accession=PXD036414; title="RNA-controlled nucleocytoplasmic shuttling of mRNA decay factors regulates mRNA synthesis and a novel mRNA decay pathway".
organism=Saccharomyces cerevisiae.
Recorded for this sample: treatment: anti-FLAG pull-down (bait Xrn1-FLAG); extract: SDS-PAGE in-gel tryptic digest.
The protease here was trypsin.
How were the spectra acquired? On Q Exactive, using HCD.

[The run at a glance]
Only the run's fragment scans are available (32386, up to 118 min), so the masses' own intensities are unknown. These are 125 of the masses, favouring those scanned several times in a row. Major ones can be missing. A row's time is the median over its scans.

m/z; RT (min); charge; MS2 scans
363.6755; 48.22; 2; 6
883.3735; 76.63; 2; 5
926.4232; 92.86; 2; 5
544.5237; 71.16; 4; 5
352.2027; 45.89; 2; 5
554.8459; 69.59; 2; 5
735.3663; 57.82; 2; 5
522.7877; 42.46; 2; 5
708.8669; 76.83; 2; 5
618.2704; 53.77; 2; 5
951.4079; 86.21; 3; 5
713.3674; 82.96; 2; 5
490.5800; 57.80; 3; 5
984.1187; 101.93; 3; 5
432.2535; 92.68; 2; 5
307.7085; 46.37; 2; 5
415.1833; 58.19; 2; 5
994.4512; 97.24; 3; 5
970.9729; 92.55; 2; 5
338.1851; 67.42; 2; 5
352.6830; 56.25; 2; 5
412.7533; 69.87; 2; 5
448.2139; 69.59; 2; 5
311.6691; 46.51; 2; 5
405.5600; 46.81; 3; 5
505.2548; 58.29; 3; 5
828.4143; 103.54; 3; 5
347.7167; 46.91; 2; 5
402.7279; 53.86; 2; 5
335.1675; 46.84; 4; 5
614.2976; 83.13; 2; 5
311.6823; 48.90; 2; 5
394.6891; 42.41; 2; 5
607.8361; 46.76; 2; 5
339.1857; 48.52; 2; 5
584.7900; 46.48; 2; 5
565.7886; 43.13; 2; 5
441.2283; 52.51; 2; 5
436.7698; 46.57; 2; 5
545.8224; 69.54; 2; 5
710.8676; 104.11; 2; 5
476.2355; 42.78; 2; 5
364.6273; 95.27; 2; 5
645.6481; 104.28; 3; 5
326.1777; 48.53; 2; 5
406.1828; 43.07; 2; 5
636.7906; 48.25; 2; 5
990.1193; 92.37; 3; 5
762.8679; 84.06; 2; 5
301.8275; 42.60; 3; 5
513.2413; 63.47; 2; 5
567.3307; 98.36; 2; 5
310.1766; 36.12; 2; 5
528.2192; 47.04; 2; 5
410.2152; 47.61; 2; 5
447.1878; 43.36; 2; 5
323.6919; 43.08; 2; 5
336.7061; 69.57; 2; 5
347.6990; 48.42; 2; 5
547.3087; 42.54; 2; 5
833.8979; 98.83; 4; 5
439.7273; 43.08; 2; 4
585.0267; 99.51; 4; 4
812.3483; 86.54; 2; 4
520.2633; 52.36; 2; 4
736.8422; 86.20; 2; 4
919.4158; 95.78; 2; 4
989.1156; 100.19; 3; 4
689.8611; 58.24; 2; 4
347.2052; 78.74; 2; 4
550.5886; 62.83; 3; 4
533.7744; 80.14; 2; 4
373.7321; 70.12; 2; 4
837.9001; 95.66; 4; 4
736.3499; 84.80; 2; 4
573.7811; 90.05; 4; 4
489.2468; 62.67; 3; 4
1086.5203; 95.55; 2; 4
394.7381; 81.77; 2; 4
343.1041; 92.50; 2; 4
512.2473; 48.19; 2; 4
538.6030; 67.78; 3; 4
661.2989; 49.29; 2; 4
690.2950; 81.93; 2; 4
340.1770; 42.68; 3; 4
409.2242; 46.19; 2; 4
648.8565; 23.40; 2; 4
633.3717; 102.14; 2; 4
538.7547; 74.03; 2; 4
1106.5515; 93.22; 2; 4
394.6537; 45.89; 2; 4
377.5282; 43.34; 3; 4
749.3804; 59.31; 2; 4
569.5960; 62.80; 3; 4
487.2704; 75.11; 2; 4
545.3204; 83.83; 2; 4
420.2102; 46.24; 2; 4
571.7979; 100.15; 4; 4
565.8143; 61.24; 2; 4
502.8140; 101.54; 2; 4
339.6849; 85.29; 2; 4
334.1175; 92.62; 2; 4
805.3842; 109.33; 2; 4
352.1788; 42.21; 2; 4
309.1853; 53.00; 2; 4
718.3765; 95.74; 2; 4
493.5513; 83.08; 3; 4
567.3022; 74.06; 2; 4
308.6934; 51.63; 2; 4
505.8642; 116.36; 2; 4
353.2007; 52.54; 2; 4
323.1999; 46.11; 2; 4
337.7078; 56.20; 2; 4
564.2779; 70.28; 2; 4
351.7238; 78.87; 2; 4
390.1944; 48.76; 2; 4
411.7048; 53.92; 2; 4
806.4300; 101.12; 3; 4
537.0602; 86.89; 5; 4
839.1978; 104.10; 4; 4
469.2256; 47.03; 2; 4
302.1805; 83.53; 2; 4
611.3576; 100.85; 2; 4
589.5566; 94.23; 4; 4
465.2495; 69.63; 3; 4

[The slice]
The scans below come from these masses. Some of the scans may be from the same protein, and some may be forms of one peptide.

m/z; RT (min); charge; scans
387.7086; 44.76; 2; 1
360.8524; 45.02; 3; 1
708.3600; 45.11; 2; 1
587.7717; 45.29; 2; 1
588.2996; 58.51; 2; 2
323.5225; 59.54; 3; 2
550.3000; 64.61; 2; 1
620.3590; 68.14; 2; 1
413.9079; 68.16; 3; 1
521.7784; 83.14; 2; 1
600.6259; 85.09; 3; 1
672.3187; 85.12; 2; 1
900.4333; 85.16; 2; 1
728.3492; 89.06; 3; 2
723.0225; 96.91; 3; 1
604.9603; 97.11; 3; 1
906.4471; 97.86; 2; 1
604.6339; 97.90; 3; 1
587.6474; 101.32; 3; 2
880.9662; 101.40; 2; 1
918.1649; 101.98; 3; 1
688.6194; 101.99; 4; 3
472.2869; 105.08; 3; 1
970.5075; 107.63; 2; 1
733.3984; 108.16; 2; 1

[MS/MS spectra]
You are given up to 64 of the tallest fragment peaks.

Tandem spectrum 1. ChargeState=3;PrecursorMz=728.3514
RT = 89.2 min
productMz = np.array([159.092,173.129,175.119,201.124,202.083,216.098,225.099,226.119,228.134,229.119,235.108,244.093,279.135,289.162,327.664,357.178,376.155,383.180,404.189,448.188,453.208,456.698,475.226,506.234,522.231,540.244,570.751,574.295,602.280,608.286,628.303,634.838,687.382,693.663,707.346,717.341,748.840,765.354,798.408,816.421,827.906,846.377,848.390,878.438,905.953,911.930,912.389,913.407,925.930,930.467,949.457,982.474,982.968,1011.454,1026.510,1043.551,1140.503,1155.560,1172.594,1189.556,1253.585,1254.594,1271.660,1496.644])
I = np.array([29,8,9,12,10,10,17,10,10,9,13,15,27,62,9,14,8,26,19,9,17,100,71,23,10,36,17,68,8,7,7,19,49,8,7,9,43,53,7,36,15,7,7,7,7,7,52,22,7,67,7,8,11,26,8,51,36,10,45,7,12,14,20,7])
Matched peaks:
ion	m/z
y1	175.119
y2	289.162
y3	404.189
y4	475.226
y5	574.295
y6	687.382
y7	816.421
y8	930.467
y9	1043.551
y10	1172.594
y11	1271.660
b2	225.099
b4	453.208
b5	540.244
b7	765.354
b7++	383.180
b8	912.389
b8++	456.698
b9	1011.454
b9++	506.234
b10	1140.503
b10++	570.751
b11	1253.585
b13++	748.840
y5-NH3++	279.135
y7-H2O	798.408
y10-NH3	1155.560
b5-H2O	522.231
b8-CH4SO	848.390
b8-NH3++	448.188
internal-SL-CO	173.129
internal-SL	201.124
internal-NE-CO	216.098
internal-PQ	226.119
internal-LN	228.134
internal-LD	229.119
internal-NE	244.093
internal-ELN	357.178
internal-M[Oxidation]VE	376.155
b11 M+1	1254.594
Assignment: HSLDSPQM[Oxidation]VELNELVADNR
ID confidence: 0.99
Other candidates: n/a

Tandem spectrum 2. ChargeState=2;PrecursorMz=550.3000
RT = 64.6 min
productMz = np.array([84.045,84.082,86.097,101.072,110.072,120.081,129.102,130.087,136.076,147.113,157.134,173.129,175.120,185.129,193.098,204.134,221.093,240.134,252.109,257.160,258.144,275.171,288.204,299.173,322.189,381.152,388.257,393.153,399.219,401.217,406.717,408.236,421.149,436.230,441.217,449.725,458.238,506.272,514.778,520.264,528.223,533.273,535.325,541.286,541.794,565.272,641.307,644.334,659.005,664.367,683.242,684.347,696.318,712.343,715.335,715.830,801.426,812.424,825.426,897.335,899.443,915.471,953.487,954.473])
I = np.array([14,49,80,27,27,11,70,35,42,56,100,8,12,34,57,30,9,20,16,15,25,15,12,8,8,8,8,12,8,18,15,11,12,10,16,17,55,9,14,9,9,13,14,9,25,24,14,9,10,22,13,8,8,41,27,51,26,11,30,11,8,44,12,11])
Matched peaks:
ion	m/z
y1	147.113
y2	275.171
y3	388.257
y4	535.325
y5	664.367
y6	801.426
y6++	401.217
y7	915.471
y7++	458.238
y8++	514.778
b2	185.129
b3	299.173
b4	436.230
b5	565.272
b6	712.343
b7	825.426
b8	953.487
y1-H2O	129.102
y1-NH3	130.087
y2-H2O	257.160
y2-NH3	258.144
y7-NH3++	449.725
y8-NH3++	506.272
a2	157.134
a4	408.236
a6	684.347
internal-NH	252.109
internal-NHE	381.152
internal-NHEF	528.223
immonium E-H2O	84.045
immonium K-NH3	84.082
immonium L/I	86.097
immonium Q	101.072
immonium H	110.072
immonium F	120.081
Assignment: AINHEFLQK
ID confidence: 0.99
Other candidates: n/a

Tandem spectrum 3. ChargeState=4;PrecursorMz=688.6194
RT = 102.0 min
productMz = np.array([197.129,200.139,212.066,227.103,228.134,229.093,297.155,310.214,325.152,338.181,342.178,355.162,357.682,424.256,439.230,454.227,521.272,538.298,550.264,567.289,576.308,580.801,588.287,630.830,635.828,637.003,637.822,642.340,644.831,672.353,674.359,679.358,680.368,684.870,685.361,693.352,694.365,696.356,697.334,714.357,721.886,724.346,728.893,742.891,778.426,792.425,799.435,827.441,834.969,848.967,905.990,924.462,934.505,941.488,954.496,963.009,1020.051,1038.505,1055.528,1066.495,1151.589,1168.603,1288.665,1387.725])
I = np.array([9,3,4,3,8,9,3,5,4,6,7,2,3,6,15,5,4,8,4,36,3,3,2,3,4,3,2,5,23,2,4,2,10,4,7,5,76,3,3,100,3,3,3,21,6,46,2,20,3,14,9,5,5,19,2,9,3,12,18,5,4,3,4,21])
Matched peaks:
ion	m/z
y2	338.181
y3	439.230
y4	567.289
y5	714.357
y5++	357.682
y6	827.441
y7	941.488
y8	1055.528
y9	1168.603
b5	576.308
b8	934.505
b10++	580.801
b12	1288.665
b12++	644.831
b13	1387.725
b13++	694.365
b14++	742.891
b15++	792.425
b16++	848.967
b17++	905.990
b18++	963.009
b18+++	642.340
y4-NH3	550.264
y5-NH3	697.334
y7-NH3	924.462
y8-NH3	1038.505
y9-NH3	1151.589
y11-NH3++	674.359
b12-H2O++	635.828
b13-H2O++	685.361
b18-NH3++	954.496
internal-VP	197.129
internal-IN-CO	200.139
internal-PE	227.103
internal-IN	228.134
internal-NN	229.093
internal-PVI	310.214
internal-INN	342.178
internal-PEGA	355.162
internal-PVIN	424.256
internal-PEGAV	454.227
internal-PVINN	538.298
Assignment: LPLHDKETPEGAVPVINNLFQTYR
ID confidence: 0.99
Other candidates: n/a

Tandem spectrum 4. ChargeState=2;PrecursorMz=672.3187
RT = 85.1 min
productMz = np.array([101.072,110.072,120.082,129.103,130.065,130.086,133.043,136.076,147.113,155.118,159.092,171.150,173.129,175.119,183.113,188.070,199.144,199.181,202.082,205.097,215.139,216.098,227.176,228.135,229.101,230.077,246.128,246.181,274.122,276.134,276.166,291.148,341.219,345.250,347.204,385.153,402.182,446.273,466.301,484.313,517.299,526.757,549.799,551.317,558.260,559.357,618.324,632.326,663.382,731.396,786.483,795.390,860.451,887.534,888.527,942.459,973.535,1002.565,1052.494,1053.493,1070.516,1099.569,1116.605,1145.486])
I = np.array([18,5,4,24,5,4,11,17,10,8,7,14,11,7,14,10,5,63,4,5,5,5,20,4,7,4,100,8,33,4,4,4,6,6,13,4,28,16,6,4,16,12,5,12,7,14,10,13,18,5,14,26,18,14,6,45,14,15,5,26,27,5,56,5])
Matched peaks:
ion	m/z
y1	147.113
y2	246.181
y3	345.250
y5	517.299
y6	632.326
y7	795.390
y8	942.459
y9	1070.516
b2	274.122
b3	402.182
y1-H2O	129.103
y1-NH3	130.086
y9-NH3	1053.493
y9-H2O++	526.757
b3-NH3	385.153
a1	133.043
a2	246.128
internal-VV-CO	171.150
internal-VV	199.144
internal-QF	276.134
immonium Q	101.072
immonium F	120.082
immonium Y	136.076
Assignment: C[Carbamidomethyl]LQFYDGDVVK
ID confidence: 0.99
Other candidates: n/a
Looks chimeric with: LINDTNLIVATR (2+), giving y1 175.119, b2 227.176, y2 276.166, b3 341.219, y3 347.204, y4 446.273, y5 559.357, y7 786.483, y8 887.534, y9 1002.565, y10 1116.605

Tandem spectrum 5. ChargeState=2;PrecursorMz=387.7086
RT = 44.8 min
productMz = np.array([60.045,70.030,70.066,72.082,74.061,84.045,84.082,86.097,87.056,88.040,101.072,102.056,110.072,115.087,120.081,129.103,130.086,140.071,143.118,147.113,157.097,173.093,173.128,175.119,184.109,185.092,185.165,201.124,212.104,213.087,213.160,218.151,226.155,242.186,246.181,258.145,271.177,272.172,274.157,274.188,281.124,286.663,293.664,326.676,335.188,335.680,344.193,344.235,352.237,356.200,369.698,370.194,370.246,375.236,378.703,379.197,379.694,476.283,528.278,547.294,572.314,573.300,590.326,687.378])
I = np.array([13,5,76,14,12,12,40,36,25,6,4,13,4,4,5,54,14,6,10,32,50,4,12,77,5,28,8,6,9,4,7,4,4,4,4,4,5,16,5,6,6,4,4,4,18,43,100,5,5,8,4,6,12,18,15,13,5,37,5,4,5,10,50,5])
Matched peaks:
ion	m/z
y1	175.119
y2	274.188
y3	375.236
y4	476.283
y5	590.326
y6	687.378
y6++	344.193
b2	185.092
y5-H2O	572.314
y5-NH3	573.300
y5-H2O++	286.663
y6-H2O++	335.188
y6-NH3++	335.680
b3-H2O	281.124
a1	60.045
a2	157.097
prec-H2O++	378.703
prec-NH3++	379.197
internal-TV-CO	173.128
internal-PN-CO	184.109
internal-TV	201.124
internal-PN	212.104
immonium P	70.066
immonium V	72.082
immonium T	74.061
immonium N	87.056
Assignment: SPNTTVR
ID confidence: 0.99
Other candidates: n/a

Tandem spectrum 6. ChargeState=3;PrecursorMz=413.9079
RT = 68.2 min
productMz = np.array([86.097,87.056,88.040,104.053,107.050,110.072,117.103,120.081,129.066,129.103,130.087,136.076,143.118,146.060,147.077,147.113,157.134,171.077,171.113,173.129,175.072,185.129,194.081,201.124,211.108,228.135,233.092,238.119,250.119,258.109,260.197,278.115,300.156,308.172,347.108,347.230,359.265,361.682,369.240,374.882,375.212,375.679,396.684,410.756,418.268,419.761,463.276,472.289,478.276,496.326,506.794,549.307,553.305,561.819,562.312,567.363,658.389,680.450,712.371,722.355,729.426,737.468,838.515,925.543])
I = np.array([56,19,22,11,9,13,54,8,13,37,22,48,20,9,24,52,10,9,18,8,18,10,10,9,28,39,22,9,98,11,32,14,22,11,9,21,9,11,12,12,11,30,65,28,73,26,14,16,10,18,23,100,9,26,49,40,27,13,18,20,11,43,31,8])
Matched peaks:
ion	m/z
y1	147.113
y2	260.197
y3	359.265
y4	496.326
y5	567.363
y6	680.450
y7	737.468
y7++	369.240
y8	838.515
y8++	419.761
y9	925.543
y9++	463.276
y10++	506.794
b2	228.135
y1-H2O	129.103
y1-NH3	130.087
y8-H2O++	410.756
y11-H2O++	561.819
y11-NH3++	562.312
b2-NH3	211.108
internal-AHV	308.172
immonium L/I	86.097
immonium H	110.072
Assignment: VQSSTGLAHVLK
ID confidence: 0.99
Other candidates: n/a
Looks chimeric with: NYMASLK (2+), giving b2 278.115, y3 347.230, y4 418.268, y5 549.307, y6 712.371

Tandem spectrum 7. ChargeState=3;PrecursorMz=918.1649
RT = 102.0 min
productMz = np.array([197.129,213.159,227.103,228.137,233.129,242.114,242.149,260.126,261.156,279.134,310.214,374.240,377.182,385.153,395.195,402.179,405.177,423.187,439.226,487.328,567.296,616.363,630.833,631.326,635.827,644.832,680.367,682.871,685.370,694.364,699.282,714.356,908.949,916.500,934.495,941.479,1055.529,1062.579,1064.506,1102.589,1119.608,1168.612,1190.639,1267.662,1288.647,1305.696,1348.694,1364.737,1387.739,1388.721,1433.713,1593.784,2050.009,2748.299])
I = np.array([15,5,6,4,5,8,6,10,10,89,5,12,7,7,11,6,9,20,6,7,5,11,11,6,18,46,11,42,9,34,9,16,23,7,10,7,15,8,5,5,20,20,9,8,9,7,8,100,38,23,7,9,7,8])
Matched peaks:
ion	m/z
y3	439.226
y4	567.296
y5	714.356
y7	941.479
y8	1055.529
y9	1168.612
y10	1267.662
y11	1364.737
y11++	682.871
b8	934.495
b12	1288.647
b12++	644.832
b13	1387.739
b13++	694.364
b8-H2O	916.500
b12-H2O++	635.827
b13-H2O++	685.370
internal-VP	197.129
internal-VI	213.159
internal-PE	227.103
internal-PVI	310.214
internal-FQT	377.182
Assignment: LPLHDKETPEGAVPVINNLFQTYR via the M+1 peak
ID confidence: 0.90
Other candidates: n/a

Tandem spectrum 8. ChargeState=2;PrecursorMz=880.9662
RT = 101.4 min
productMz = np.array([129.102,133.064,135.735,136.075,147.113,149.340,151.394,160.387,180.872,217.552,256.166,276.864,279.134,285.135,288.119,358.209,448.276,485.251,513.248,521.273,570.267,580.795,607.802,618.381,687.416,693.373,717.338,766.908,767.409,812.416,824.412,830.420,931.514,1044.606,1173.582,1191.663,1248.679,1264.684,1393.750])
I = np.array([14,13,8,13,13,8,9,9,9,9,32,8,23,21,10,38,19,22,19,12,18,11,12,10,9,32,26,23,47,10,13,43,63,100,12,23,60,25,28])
Matched peaks:
ion	m/z
y1	147.113
y4	448.276
y6	618.381
y9	931.514
y10	1044.606
y11	1191.663
y12	1248.679
y13++	693.373
y14++	766.908
y15++	824.412
b4	513.248
b5	570.267
b6	717.338
b7	830.420
b11++	607.802
y1-H2O	129.102
b7-H2O	812.416
a4	485.251
internal-FH	285.135
internal-SEA	288.119
Assignment: LDFHGFLPSEAVSTLK
ID confidence: 0.99
Other candidates: n/a

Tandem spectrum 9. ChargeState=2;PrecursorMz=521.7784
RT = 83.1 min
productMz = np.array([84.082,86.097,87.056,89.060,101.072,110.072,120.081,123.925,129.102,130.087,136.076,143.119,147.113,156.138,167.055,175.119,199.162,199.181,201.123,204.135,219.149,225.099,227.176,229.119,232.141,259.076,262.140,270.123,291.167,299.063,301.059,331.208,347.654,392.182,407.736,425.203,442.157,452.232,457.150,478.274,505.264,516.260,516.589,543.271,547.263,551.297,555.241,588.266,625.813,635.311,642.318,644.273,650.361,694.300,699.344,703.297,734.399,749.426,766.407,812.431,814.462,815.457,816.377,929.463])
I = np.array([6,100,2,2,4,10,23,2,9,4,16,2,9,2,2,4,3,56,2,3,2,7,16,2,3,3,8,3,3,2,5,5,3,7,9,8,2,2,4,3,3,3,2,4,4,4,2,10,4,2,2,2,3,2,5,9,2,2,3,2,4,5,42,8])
Matched peaks:
ion	m/z
y1	147.113
y2	262.140
y3	425.203
y4	588.266
y5	703.297
y6	816.377
y7	929.463
b2	227.176
y1-H2O	129.102
y1-NH3	130.087
a2	199.181
internal-LD-CO	201.123
internal-LD	229.119
internal-LDY	392.182
internal-ILDY	505.264
internal-LDYY	555.241
immonium K-NH3	84.082
immonium L/I	86.097
immonium Y	136.076
Assignment: IILDYYDK
ID confidence: 0.99
Other candidates: n/a

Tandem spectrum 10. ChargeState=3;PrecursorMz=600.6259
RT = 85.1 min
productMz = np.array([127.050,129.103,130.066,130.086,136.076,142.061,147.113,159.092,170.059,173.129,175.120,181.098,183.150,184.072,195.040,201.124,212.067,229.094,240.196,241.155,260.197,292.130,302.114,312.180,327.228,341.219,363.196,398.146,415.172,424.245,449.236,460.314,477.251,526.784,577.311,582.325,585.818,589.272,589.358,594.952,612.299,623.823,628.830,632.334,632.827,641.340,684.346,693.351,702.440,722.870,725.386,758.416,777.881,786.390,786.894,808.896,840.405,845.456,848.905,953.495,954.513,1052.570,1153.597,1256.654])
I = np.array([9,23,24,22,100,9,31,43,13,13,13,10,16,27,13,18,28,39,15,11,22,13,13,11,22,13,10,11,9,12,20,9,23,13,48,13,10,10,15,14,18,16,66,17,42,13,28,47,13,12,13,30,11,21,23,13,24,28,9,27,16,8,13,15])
Matched peaks:
ion	m/z
y1	147.113
y2	260.197
y4	460.314
y5	589.358
y6	702.440
y11	1256.654
y11++	628.830
y12++	693.351
y13++	786.390
b2	229.094
b3	415.172
y1-H2O	129.103
y1-NH3	130.086
y12-H2O++	684.346
y13-NH3++	777.881
b2-NH3	212.067
b3-NH3	398.146
prec-NH3+++	594.952
immonium W	159.092
y13++ M+1	786.894
Assignment: NNWESTNDHIESIIK
ID confidence: 0.99
Other candidates: n/a

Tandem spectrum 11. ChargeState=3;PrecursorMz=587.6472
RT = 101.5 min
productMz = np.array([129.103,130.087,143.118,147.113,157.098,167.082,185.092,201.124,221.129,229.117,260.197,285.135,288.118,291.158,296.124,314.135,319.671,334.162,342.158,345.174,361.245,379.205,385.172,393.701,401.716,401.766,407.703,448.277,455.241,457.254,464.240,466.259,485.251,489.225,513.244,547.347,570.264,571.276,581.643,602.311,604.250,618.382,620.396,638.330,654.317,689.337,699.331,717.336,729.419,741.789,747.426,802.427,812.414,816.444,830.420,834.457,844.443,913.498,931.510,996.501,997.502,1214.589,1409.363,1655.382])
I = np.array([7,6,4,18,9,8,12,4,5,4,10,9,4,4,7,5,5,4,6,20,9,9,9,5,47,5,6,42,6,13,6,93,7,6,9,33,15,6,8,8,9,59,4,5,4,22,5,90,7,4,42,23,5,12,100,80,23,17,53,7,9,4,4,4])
The same neutral mass as scan 8, in a different charge state and at about the same time. The peaks in common include scan 8's b4, b5, b6, b7, y1, y4, y6 and y9.
Matched peaks:
ion	m/z
y1	147.113
y2	260.197
y3	361.245
y4	448.277
y5	547.347
y6	618.382
y7	747.426
y8	834.457
y9	931.510
y9++	466.259
b2	229.117
b4	513.244
b5	570.264
b6	717.336
b7	830.420
b8++	464.240
b11	1214.589
y1-H2O	129.103
y1-NH3	130.087
y7-H2O	729.419
y8-H2O	816.444
y9-H2O	913.498
y9-H2O++	457.254
b6-H2O	699.331
b7-H2O	812.414
b9-H2O	996.501
a2	201.124
a4	485.251
a6	689.337
a7	802.427
prec-H2O+++	581.643
internal-PS-CO	157.098
internal-PS-H2O	167.082
internal-PS	185.092
internal-FH	285.135
internal-SEA	288.118
internal-PSE-H2O	296.124
internal-PSE	314.135
internal-FHG	342.158
internal-PSEA	385.172
internal-HGFL	455.241
internal-FHGF	489.225
internal-PSEAVS	571.276
Assignment: LDFHGFLPSEAVSTLK
ID confidence: 0.99
Other candidates: n/a

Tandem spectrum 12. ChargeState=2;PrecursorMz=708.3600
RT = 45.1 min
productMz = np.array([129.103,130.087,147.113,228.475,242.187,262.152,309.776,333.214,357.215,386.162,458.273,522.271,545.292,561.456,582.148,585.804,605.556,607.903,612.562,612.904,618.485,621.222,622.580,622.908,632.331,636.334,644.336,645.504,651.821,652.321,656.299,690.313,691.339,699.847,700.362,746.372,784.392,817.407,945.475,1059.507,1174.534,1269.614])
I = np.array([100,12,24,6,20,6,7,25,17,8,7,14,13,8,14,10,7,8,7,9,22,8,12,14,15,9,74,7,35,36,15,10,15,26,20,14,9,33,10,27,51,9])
Matched peaks:
ion	m/z
y1	147.113
y3	333.214
y5	545.292
y6	632.331
y7	746.372
y8	817.407
y9	945.475
y10	1059.507
y11	1174.534
y12++	651.821
b2	242.187
b3	357.215
b7	784.392
b12	1269.614
y1-H2O	129.103
y1-NH3	130.087
prec-NH3++	699.847
y12++ M+1	652.321
Assignment: LKDNQANSPDSVK
ID confidence: 0.99
Other candidates: n/a

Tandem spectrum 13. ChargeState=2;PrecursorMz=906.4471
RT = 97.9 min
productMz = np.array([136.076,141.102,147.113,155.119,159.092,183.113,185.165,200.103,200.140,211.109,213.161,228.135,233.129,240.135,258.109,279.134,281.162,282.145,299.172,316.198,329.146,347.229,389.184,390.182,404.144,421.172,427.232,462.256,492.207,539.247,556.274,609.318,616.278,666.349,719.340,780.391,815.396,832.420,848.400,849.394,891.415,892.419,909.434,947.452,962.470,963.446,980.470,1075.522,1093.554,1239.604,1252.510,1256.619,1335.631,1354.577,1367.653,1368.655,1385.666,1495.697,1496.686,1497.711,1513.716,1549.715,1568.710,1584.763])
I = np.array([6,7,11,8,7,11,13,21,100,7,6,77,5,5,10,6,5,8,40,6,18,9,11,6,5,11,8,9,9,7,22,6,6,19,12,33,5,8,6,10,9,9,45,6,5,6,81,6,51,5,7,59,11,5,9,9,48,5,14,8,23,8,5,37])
Matched peaks:
ion	m/z
y1	147.113
y3	347.229
y4	462.256
y5	609.318
y6	666.349
y7	780.391
y8	909.434
y9	980.470
y10	1093.554
y11	1256.619
y12	1385.666
y13	1513.716
y14	1584.763
b2	228.135
b3	299.172
b4	427.232
b5	556.274
b6	719.340
b7	832.420
y8-H2O	891.415
y9-H2O	962.470
y9-NH3	963.446
y11-NH3	1239.604
y12-H2O	1367.653
y13-H2O	1495.697
y13-NH3	1496.686
b2-NH3	211.109
b3-H2O	281.162
b3-NH3	282.145
b5-NH3	539.247
b7-NH3	815.396
a2	200.140
internal-AQ	200.103
internal-QE	258.109
internal-AQE	329.146
internal-QEY	421.172
internal-AQEY	492.207
immonium Y	136.076
y8-H2O M+1	892.419
y12-H2O M+1	1368.655
Assignment: NIAQEYLAENGFDTVK
ID confidence: 0.99
Other candidates: n/a

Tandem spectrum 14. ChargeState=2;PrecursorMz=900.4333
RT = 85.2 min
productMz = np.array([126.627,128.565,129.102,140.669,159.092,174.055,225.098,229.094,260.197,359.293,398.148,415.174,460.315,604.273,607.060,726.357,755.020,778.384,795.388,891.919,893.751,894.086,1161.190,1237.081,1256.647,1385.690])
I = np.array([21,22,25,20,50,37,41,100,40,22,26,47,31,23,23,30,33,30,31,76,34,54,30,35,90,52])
The same neutral mass as scan 10, in a different charge state and at about the same time. The peaks in common include scan 10's b2, b3, y2, y4 and y11.
Matched peaks:
ion	m/z
y2	260.197
y4	460.315
y11	1256.647
y12	1385.690
b2	229.094
b3	415.174
y1-H2O	129.102
b3-NH3	398.148
prec-NH3++	891.919
immonium W	159.092
Assignment: NNWESTNDHIESIIK
ID confidence: 0.90
Other candidates: n/a

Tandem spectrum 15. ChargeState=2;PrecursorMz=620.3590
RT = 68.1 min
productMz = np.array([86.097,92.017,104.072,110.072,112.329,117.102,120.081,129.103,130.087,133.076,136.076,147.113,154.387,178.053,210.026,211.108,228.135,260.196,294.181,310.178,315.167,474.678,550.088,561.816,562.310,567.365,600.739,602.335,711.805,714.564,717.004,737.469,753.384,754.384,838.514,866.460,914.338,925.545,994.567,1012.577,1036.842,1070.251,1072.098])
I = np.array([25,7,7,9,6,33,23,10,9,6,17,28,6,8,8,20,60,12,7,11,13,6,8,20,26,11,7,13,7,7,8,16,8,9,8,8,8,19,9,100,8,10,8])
Same neutral mass as scan 6, in a different charge state and at about the same time. The peaks in common include scan 6's b2, y1, y2, y5, y7, y8 and y9.
Matched peaks:
ion	m/z
y1	147.113
y2	260.196
y5	567.365
y7	737.469
y8	838.514
y9	925.545
y10	1012.577
b2	228.135
b3	315.167
y1-H2O	129.103
y1-NH3	130.087
y10-H2O	994.567
y11-H2O++	561.816
y11-NH3++	562.310
b2-NH3	211.108
immonium L/I	86.097
immonium H	110.072
Assignment: VQSSTGLAHVLK
ID confidence: 0.99
Other candidates: n/a

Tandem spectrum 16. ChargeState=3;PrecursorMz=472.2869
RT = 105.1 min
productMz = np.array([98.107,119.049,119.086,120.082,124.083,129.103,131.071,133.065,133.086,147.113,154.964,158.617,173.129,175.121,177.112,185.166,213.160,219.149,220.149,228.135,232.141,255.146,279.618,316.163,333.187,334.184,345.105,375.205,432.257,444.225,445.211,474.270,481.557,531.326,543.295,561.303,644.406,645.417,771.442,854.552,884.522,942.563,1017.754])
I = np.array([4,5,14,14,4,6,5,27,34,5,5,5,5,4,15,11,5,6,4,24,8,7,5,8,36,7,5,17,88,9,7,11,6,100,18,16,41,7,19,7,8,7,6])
Matched peaks:
ion	m/z
y1	175.121
y2	232.141
y3	333.187
y4	432.257
y5	531.326
y6	644.406
y8	854.552
b2	228.135
b3	375.205
b4	474.270
b5	561.303
b7	771.442
b8	884.522
y3-NH3	316.163
b5-H2O	543.295
internal-IV-CO	185.166
internal-IV	213.160
immonium F	120.082
Assignment: VQFVSPLIVVTGR
ID confidence: 0.99
Other candidates: n/a

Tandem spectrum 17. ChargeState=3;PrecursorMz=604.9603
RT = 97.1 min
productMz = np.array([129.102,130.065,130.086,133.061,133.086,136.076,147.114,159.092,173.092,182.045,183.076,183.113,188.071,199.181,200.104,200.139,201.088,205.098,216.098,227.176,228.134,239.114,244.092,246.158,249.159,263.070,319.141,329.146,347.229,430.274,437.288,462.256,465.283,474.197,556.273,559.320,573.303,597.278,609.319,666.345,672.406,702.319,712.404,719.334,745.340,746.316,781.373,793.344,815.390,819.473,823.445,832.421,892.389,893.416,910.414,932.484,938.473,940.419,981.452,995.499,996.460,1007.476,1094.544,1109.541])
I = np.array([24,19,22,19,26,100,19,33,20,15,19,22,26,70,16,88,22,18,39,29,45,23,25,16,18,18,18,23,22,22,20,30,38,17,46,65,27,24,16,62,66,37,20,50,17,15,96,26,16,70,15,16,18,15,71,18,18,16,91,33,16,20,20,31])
Compared with scan 13, the neutral mass is about 0.98 Da heavier. Shared peaks include that scan's b5, b6, b7, y1, y3, y4, y5 and y6. Moved by the same mass: scan 13's y7 to 781.373, y8 to 910.414, y9 to 981.452, y10 to 1094.544.
Matched peaks:
ion	m/z
y1	147.114
y3	347.229
y4	462.256
y5	609.319
y6	666.345
y7	781.373
y8	910.414
y9	981.452
y10	1094.544
b2	228.134
b5	556.273
b6	719.334
b7	832.421
y1-H2O	129.102
y1-NH3	130.086
b7-NH3	815.390
a2	200.139
internal-AE-CO	173.092
internal-AE-H2O	183.076
internal-AQ	200.104
internal-AE	201.088
internal-GF	205.098
internal-AQE	329.146
immonium Y	136.076
Assignment: NIAQEYLAEN[Deamidated]GFDTVK
ID confidence: 0.99
Other candidates: n/a

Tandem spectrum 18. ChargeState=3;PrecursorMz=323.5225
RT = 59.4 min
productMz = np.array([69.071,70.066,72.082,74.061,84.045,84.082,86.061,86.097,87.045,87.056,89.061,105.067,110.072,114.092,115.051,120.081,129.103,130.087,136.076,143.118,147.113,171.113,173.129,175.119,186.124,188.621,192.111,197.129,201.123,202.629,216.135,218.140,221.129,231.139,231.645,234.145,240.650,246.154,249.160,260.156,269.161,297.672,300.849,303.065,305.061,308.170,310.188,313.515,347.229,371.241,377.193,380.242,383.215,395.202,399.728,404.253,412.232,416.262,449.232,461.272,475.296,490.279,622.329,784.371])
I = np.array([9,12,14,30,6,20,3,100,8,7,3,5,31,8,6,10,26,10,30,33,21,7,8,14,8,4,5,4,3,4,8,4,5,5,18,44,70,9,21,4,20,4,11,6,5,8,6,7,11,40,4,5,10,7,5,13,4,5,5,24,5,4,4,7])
Matched peaks:
ion	m/z
y1	147.113
y1++	74.061
y2	234.145
y3	347.229
y4	404.253
y4++	202.629
y5	461.272
y5++	231.139
y8++	399.728
b2	171.113
b3	308.170
b4	395.202
b7	622.329
y1-H2O	129.103
y1-NH3	130.087
y2-H2O	216.135
b4-H2O	377.193
b5-H2O	490.279
a2	143.118
internal-GG-CO	87.056
internal-GG	115.051
internal-SI-CO	173.129
internal-SI	201.123
immonium K-NH3	84.082
immonium L/I	86.097
immonium H	110.072
Assignment: GIHSIGGISK
ID confidence: 0.99
Other candidates: n/a

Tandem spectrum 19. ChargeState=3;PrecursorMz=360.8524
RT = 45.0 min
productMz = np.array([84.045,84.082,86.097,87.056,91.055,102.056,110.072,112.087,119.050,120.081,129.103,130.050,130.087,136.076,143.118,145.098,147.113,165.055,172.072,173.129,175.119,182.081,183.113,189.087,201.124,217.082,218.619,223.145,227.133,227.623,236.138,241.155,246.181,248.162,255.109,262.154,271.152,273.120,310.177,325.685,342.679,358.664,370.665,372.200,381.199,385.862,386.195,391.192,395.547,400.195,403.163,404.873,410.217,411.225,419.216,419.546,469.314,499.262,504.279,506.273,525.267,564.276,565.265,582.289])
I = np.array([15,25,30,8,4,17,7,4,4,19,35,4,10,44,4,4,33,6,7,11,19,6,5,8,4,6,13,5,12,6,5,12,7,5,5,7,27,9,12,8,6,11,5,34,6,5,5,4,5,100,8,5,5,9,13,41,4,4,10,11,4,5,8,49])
Matched peaks:
ion	m/z
y1	147.113
y2	310.177
y3	411.225
y4	525.267
y5	582.289
b2	271.152
b3	400.195
b4	499.262
b7++	386.195
y1-H2O	129.103
y1-NH3	130.087
y5-H2O	564.276
y5-NH3	565.265
a3	372.200
internal-GN	172.072
internal-GNT-H2O	255.109
internal-GNT	273.120
immonium E-H2O	84.045
immonium K-NH3	84.082
immonium N	87.056
immonium E	102.056
immonium R-NH3	112.087
immonium Y	136.076
Assignment: RNEVGNTYK
ID confidence: 0.99
Other candidates: n/a

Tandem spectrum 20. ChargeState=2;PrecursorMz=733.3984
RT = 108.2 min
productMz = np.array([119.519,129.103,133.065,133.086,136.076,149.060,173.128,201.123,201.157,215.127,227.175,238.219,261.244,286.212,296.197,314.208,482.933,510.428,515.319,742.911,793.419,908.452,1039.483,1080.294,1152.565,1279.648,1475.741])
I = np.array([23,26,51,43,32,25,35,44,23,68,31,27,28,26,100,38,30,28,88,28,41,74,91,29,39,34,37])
Matched peaks:
ion	m/z
y5	515.319
y7	793.419
y8	908.452
y9	1039.483
y10	1152.565
b2	201.123
b3	314.208
y1-H2O	129.103
b3-H2O	296.197
a2	173.128
a3	286.212
internal-IL	227.175
Assignment: LSILMDMFPAISK
ID confidence: 0.99
Other candidates: n/a

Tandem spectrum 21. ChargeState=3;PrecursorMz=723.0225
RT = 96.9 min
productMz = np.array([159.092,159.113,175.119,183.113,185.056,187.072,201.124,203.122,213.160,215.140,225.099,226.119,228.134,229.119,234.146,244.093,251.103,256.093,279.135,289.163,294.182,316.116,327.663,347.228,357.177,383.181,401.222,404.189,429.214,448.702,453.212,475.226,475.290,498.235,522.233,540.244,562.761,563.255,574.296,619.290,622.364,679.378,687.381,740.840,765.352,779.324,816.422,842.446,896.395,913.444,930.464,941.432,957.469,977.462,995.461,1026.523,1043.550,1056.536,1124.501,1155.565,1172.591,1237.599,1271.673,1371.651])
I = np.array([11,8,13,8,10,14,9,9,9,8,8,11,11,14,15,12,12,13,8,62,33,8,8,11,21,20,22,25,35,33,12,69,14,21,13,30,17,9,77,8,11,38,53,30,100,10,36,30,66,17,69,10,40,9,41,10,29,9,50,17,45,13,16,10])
Relative to scan 1, this peptide measures about 15.99 Da lighter. The peaks in common include scan 1's y4, y5, y6, y7, y8, y9, y10 and y11. Moved by the same mass, divided by the ion's charge: scan 1's b8 to 896.395, b8++ to 448.702, b9 to 995.461, b9++ to 498.235, b10 to 1124.501.
Matched peaks:
ion	m/z
y1	175.119
y2	289.163
y3	404.189
y4	475.226
y5	574.296
y6	687.381
y7	816.422
y8	930.464
y9	1043.550
y10	1172.591
y11	1271.673
b2	225.099
b4	453.212
b5	540.244
b7	765.352
b7++	383.181
b8	896.395
b8++	448.702
b9	995.461
b9++	498.235
b10	1124.501
b10++	562.761
b11	1237.599
b13++	740.840
y5-NH3++	279.135
y8-NH3	913.444
y9-NH3	1026.523
y10-NH3	1155.565
b5-H2O	522.233
b9-H2O	977.462
internal-SL-H2O	183.113
internal-AD	187.072
internal-SL	201.124
internal-LV	213.160
internal-PQ	226.119
internal-LN	228.134
internal-LD	229.119
internal-NE	244.093
internal-ELN	357.177
Assignment: HSLDSPQMVELNELVADNR
ID confidence: 0.99
Other candidates: n/a

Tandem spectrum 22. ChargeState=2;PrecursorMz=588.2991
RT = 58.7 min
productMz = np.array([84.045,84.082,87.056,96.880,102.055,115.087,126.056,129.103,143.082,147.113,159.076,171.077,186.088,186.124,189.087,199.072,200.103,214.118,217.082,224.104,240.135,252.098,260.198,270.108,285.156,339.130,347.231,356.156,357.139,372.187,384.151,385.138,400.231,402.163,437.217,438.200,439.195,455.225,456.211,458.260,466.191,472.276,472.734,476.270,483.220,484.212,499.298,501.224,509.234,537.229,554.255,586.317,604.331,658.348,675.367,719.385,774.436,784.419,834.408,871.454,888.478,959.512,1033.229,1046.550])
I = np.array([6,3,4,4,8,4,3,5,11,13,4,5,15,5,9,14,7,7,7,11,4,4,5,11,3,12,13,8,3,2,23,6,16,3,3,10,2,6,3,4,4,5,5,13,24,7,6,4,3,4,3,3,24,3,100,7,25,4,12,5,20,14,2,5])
Matched peaks:
ion	m/z
y1	147.113
y2	260.198
y3	347.231
y4	476.270
y5	604.331
y6	675.367
y7	774.436
y8	888.478
y9	959.512
y10	1046.550
b2	217.082
b4	402.163
y1-H2O	129.103
y4-H2O	458.260
y5-H2O	586.317
y6-NH3	658.348
y8-NH3	871.454
b2-H2O	199.072
b3-H2O	270.108
b4-H2O	384.151
b4-NH3	385.138
b5-H2O	483.220
b6-H2O	554.255
a1	102.055
a2	189.087
internal-SA	159.076
internal-AN	186.088
internal-NV-CO	186.124
internal-AQ	200.103
internal-NV	214.118
internal-ANV	285.156
internal-SANV	372.187
immonium E-H2O	84.045
immonium K-NH3	84.082
immonium N	87.056
Assignment: ESANVAQESLK
ID confidence: 0.99
Other candidates: n/a

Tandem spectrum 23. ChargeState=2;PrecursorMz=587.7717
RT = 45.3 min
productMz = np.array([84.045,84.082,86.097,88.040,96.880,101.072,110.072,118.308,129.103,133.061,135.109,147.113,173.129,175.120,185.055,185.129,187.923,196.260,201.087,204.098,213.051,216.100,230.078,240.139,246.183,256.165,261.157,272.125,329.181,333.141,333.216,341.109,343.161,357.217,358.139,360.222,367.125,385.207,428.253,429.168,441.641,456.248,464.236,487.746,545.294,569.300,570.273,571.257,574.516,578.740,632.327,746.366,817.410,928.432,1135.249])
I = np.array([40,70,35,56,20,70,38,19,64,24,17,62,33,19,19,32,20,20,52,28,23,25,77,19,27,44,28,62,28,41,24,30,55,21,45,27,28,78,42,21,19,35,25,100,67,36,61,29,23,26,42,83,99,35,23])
Compared with scan 12, this peptide measures about 241.18 Da lighter. The peaks in common include that scan's y1, y3, y5, y6, y7 and y8.
Matched peaks:
ion	m/z
y1	147.113
y2	246.183
y3	333.216
y5	545.294
y6	632.327
y7	746.366
y8	817.410
b2	230.078
b3	358.139
b4	429.168
y1-H2O	129.103
y9-NH3	928.432
y9-H2O++	464.236
b2-NH3	213.051
b3-NH3	341.109
a1	88.040
immonium Q-NH3	84.045
immonium K-NH3	84.082
immonium Q	101.072
Assignment: DNQANSPDSVK
ID confidence: 0.99
Other candidates: n/a

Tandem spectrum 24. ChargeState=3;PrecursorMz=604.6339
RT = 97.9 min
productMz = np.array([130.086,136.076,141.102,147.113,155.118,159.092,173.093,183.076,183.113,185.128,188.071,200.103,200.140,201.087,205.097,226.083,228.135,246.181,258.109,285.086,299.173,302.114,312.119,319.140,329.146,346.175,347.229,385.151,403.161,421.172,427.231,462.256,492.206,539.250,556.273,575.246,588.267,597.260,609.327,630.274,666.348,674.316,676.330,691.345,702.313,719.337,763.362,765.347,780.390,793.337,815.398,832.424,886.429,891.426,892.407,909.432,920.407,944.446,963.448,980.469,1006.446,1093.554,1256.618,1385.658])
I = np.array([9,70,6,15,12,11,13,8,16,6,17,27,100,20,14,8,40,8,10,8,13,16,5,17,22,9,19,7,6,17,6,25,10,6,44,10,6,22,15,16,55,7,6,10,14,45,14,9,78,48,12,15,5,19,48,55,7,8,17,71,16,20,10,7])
The same neutral mass as scan 13, in a different charge state and at about the same time. The peaks in common include that scan's y5, y6, y7, y8, y9, y10, y11 and y12.
Matched peaks:
ion	m/z
y1	147.113
y2	246.181
y3	347.229
y4	462.256
y5	609.327
y6	666.348
y7	780.390
y8	909.432
y9	980.469
y10	1093.554
y11	1256.618
y12	1385.658
b2	228.135
b3	299.173
b4	427.231
b5	556.273
b6	719.337
b7	832.424
y1-NH3	130.086
y7-NH3	763.362
y8-H2O	891.426
y8-NH3	892.407
y9-NH3	963.448
b5-NH3	539.250
b6-NH3	702.313
b7-NH3	815.398
b8-NH3	886.429
a2	200.140
a6	691.345
internal-AE-CO	173.093
internal-AE-H2O	183.076
internal-IA	185.128
internal-AQ	200.103
internal-AE	201.087
internal-GF	205.097
internal-QE	258.109
internal-NGF	319.140
internal-AQE	329.146
internal-QEY-H2O	403.161
internal-QEY	421.172
internal-AQEY	492.206
immonium Y	136.076
Assignment: NIAQEYLAENGFDTVK
ID confidence: 0.99
Other candidates: n/a

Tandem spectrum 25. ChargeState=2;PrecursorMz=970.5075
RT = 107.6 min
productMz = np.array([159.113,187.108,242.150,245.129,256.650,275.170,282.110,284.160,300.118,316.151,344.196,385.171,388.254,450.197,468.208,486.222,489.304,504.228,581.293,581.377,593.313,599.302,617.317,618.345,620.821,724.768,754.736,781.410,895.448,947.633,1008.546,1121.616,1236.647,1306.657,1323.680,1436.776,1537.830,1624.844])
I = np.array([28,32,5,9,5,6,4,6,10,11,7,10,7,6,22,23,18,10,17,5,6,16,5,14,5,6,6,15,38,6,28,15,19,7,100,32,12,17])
Matched peaks:
ion	m/z
y2	275.170
y3	388.254
y4	489.304
y5	618.345
y6	781.410
y7	895.448
y8	1008.546
y9	1121.616
y10	1236.647
y11	1323.680
y12	1436.776
y13	1537.830
y14	1624.844
b2	187.108
b3	316.151
b5	504.228
b6	617.317
y11-NH3	1306.657
b4-H2O	385.171
b5-H2O	486.222
b6-H2O	599.302
a2	159.113
internal-LQ	242.150
Assignment: SVESTISDLLNYETLQK
ID confidence: 0.90
Other candidates: n/a

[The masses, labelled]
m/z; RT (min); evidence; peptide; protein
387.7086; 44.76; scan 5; SPNTTVR; CUE2
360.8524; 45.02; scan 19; RNEVGNTYK; CUE2
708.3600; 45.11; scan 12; LKDNQANSPDSVK; CUE2
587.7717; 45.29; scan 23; DNQANSPDSVK; CUE2
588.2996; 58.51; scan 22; ESANVAQESLK; CUE2
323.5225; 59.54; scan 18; GIHSIGGISK; CUE2
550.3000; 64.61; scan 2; AINHEFLQK; CUE2
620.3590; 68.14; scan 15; VQSSTGLAHVLK; CUE2
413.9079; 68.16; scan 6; VQSSTGLAHVLK; CUE2
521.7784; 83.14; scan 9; IILDYYDK; CUE2
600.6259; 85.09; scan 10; NNWESTNDHIESIIK; CUE2
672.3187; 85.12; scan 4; C[Carbamidomethyl]LQFYDGDVVK; CUE2
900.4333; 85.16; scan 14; NNWESTNDHIESIIK; CUE2
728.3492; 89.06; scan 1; HSLDSPQM[Oxidation]VELNELVADNR; CUE2
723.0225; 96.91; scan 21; HSLDSPQMVELNELVADNR; CUE2
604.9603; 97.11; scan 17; NIAQEYLAEN[Deamidated]GFDTVK; CUE2
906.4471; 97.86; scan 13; NIAQEYLAENGFDTVK; CUE2
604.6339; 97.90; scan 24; NIAQEYLAENGFDTVK; CUE2
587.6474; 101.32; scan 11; LDFHGFLPSEAVSTLK; CUE2
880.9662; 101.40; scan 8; LDFHGFLPSEAVSTLK; CUE2
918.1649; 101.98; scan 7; LPLHDKETPEGAVPVINNLFQTYR via the M+1 peak; CUE2
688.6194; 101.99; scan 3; LPLHDKETPEGAVPVINNLFQTYR; CUE2
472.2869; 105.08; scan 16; VQFVSPLIVVTGR; CUE2
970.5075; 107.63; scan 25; SVESTISDLLNYETLQK; CUE2
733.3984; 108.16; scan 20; LSILMDMFPAISK; CUE2

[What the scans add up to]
- Scans 1, 2, 3, 4, 5, 6, 7, 8, 9, 10, 11, 12, 13, 14, 15, 16, 17, 18, 19, 20, 21, 22, 23, 24 and 25: 18 peptides of Endonuclease CUE2 (CUE2, P36075). These scans cover residues 13-25, 85-114, 120-134, 141-156, 161-168, 183-189, 193-204, 208-218, 225-243, 247-266, 314-362 and 390-412 of its 443 residues.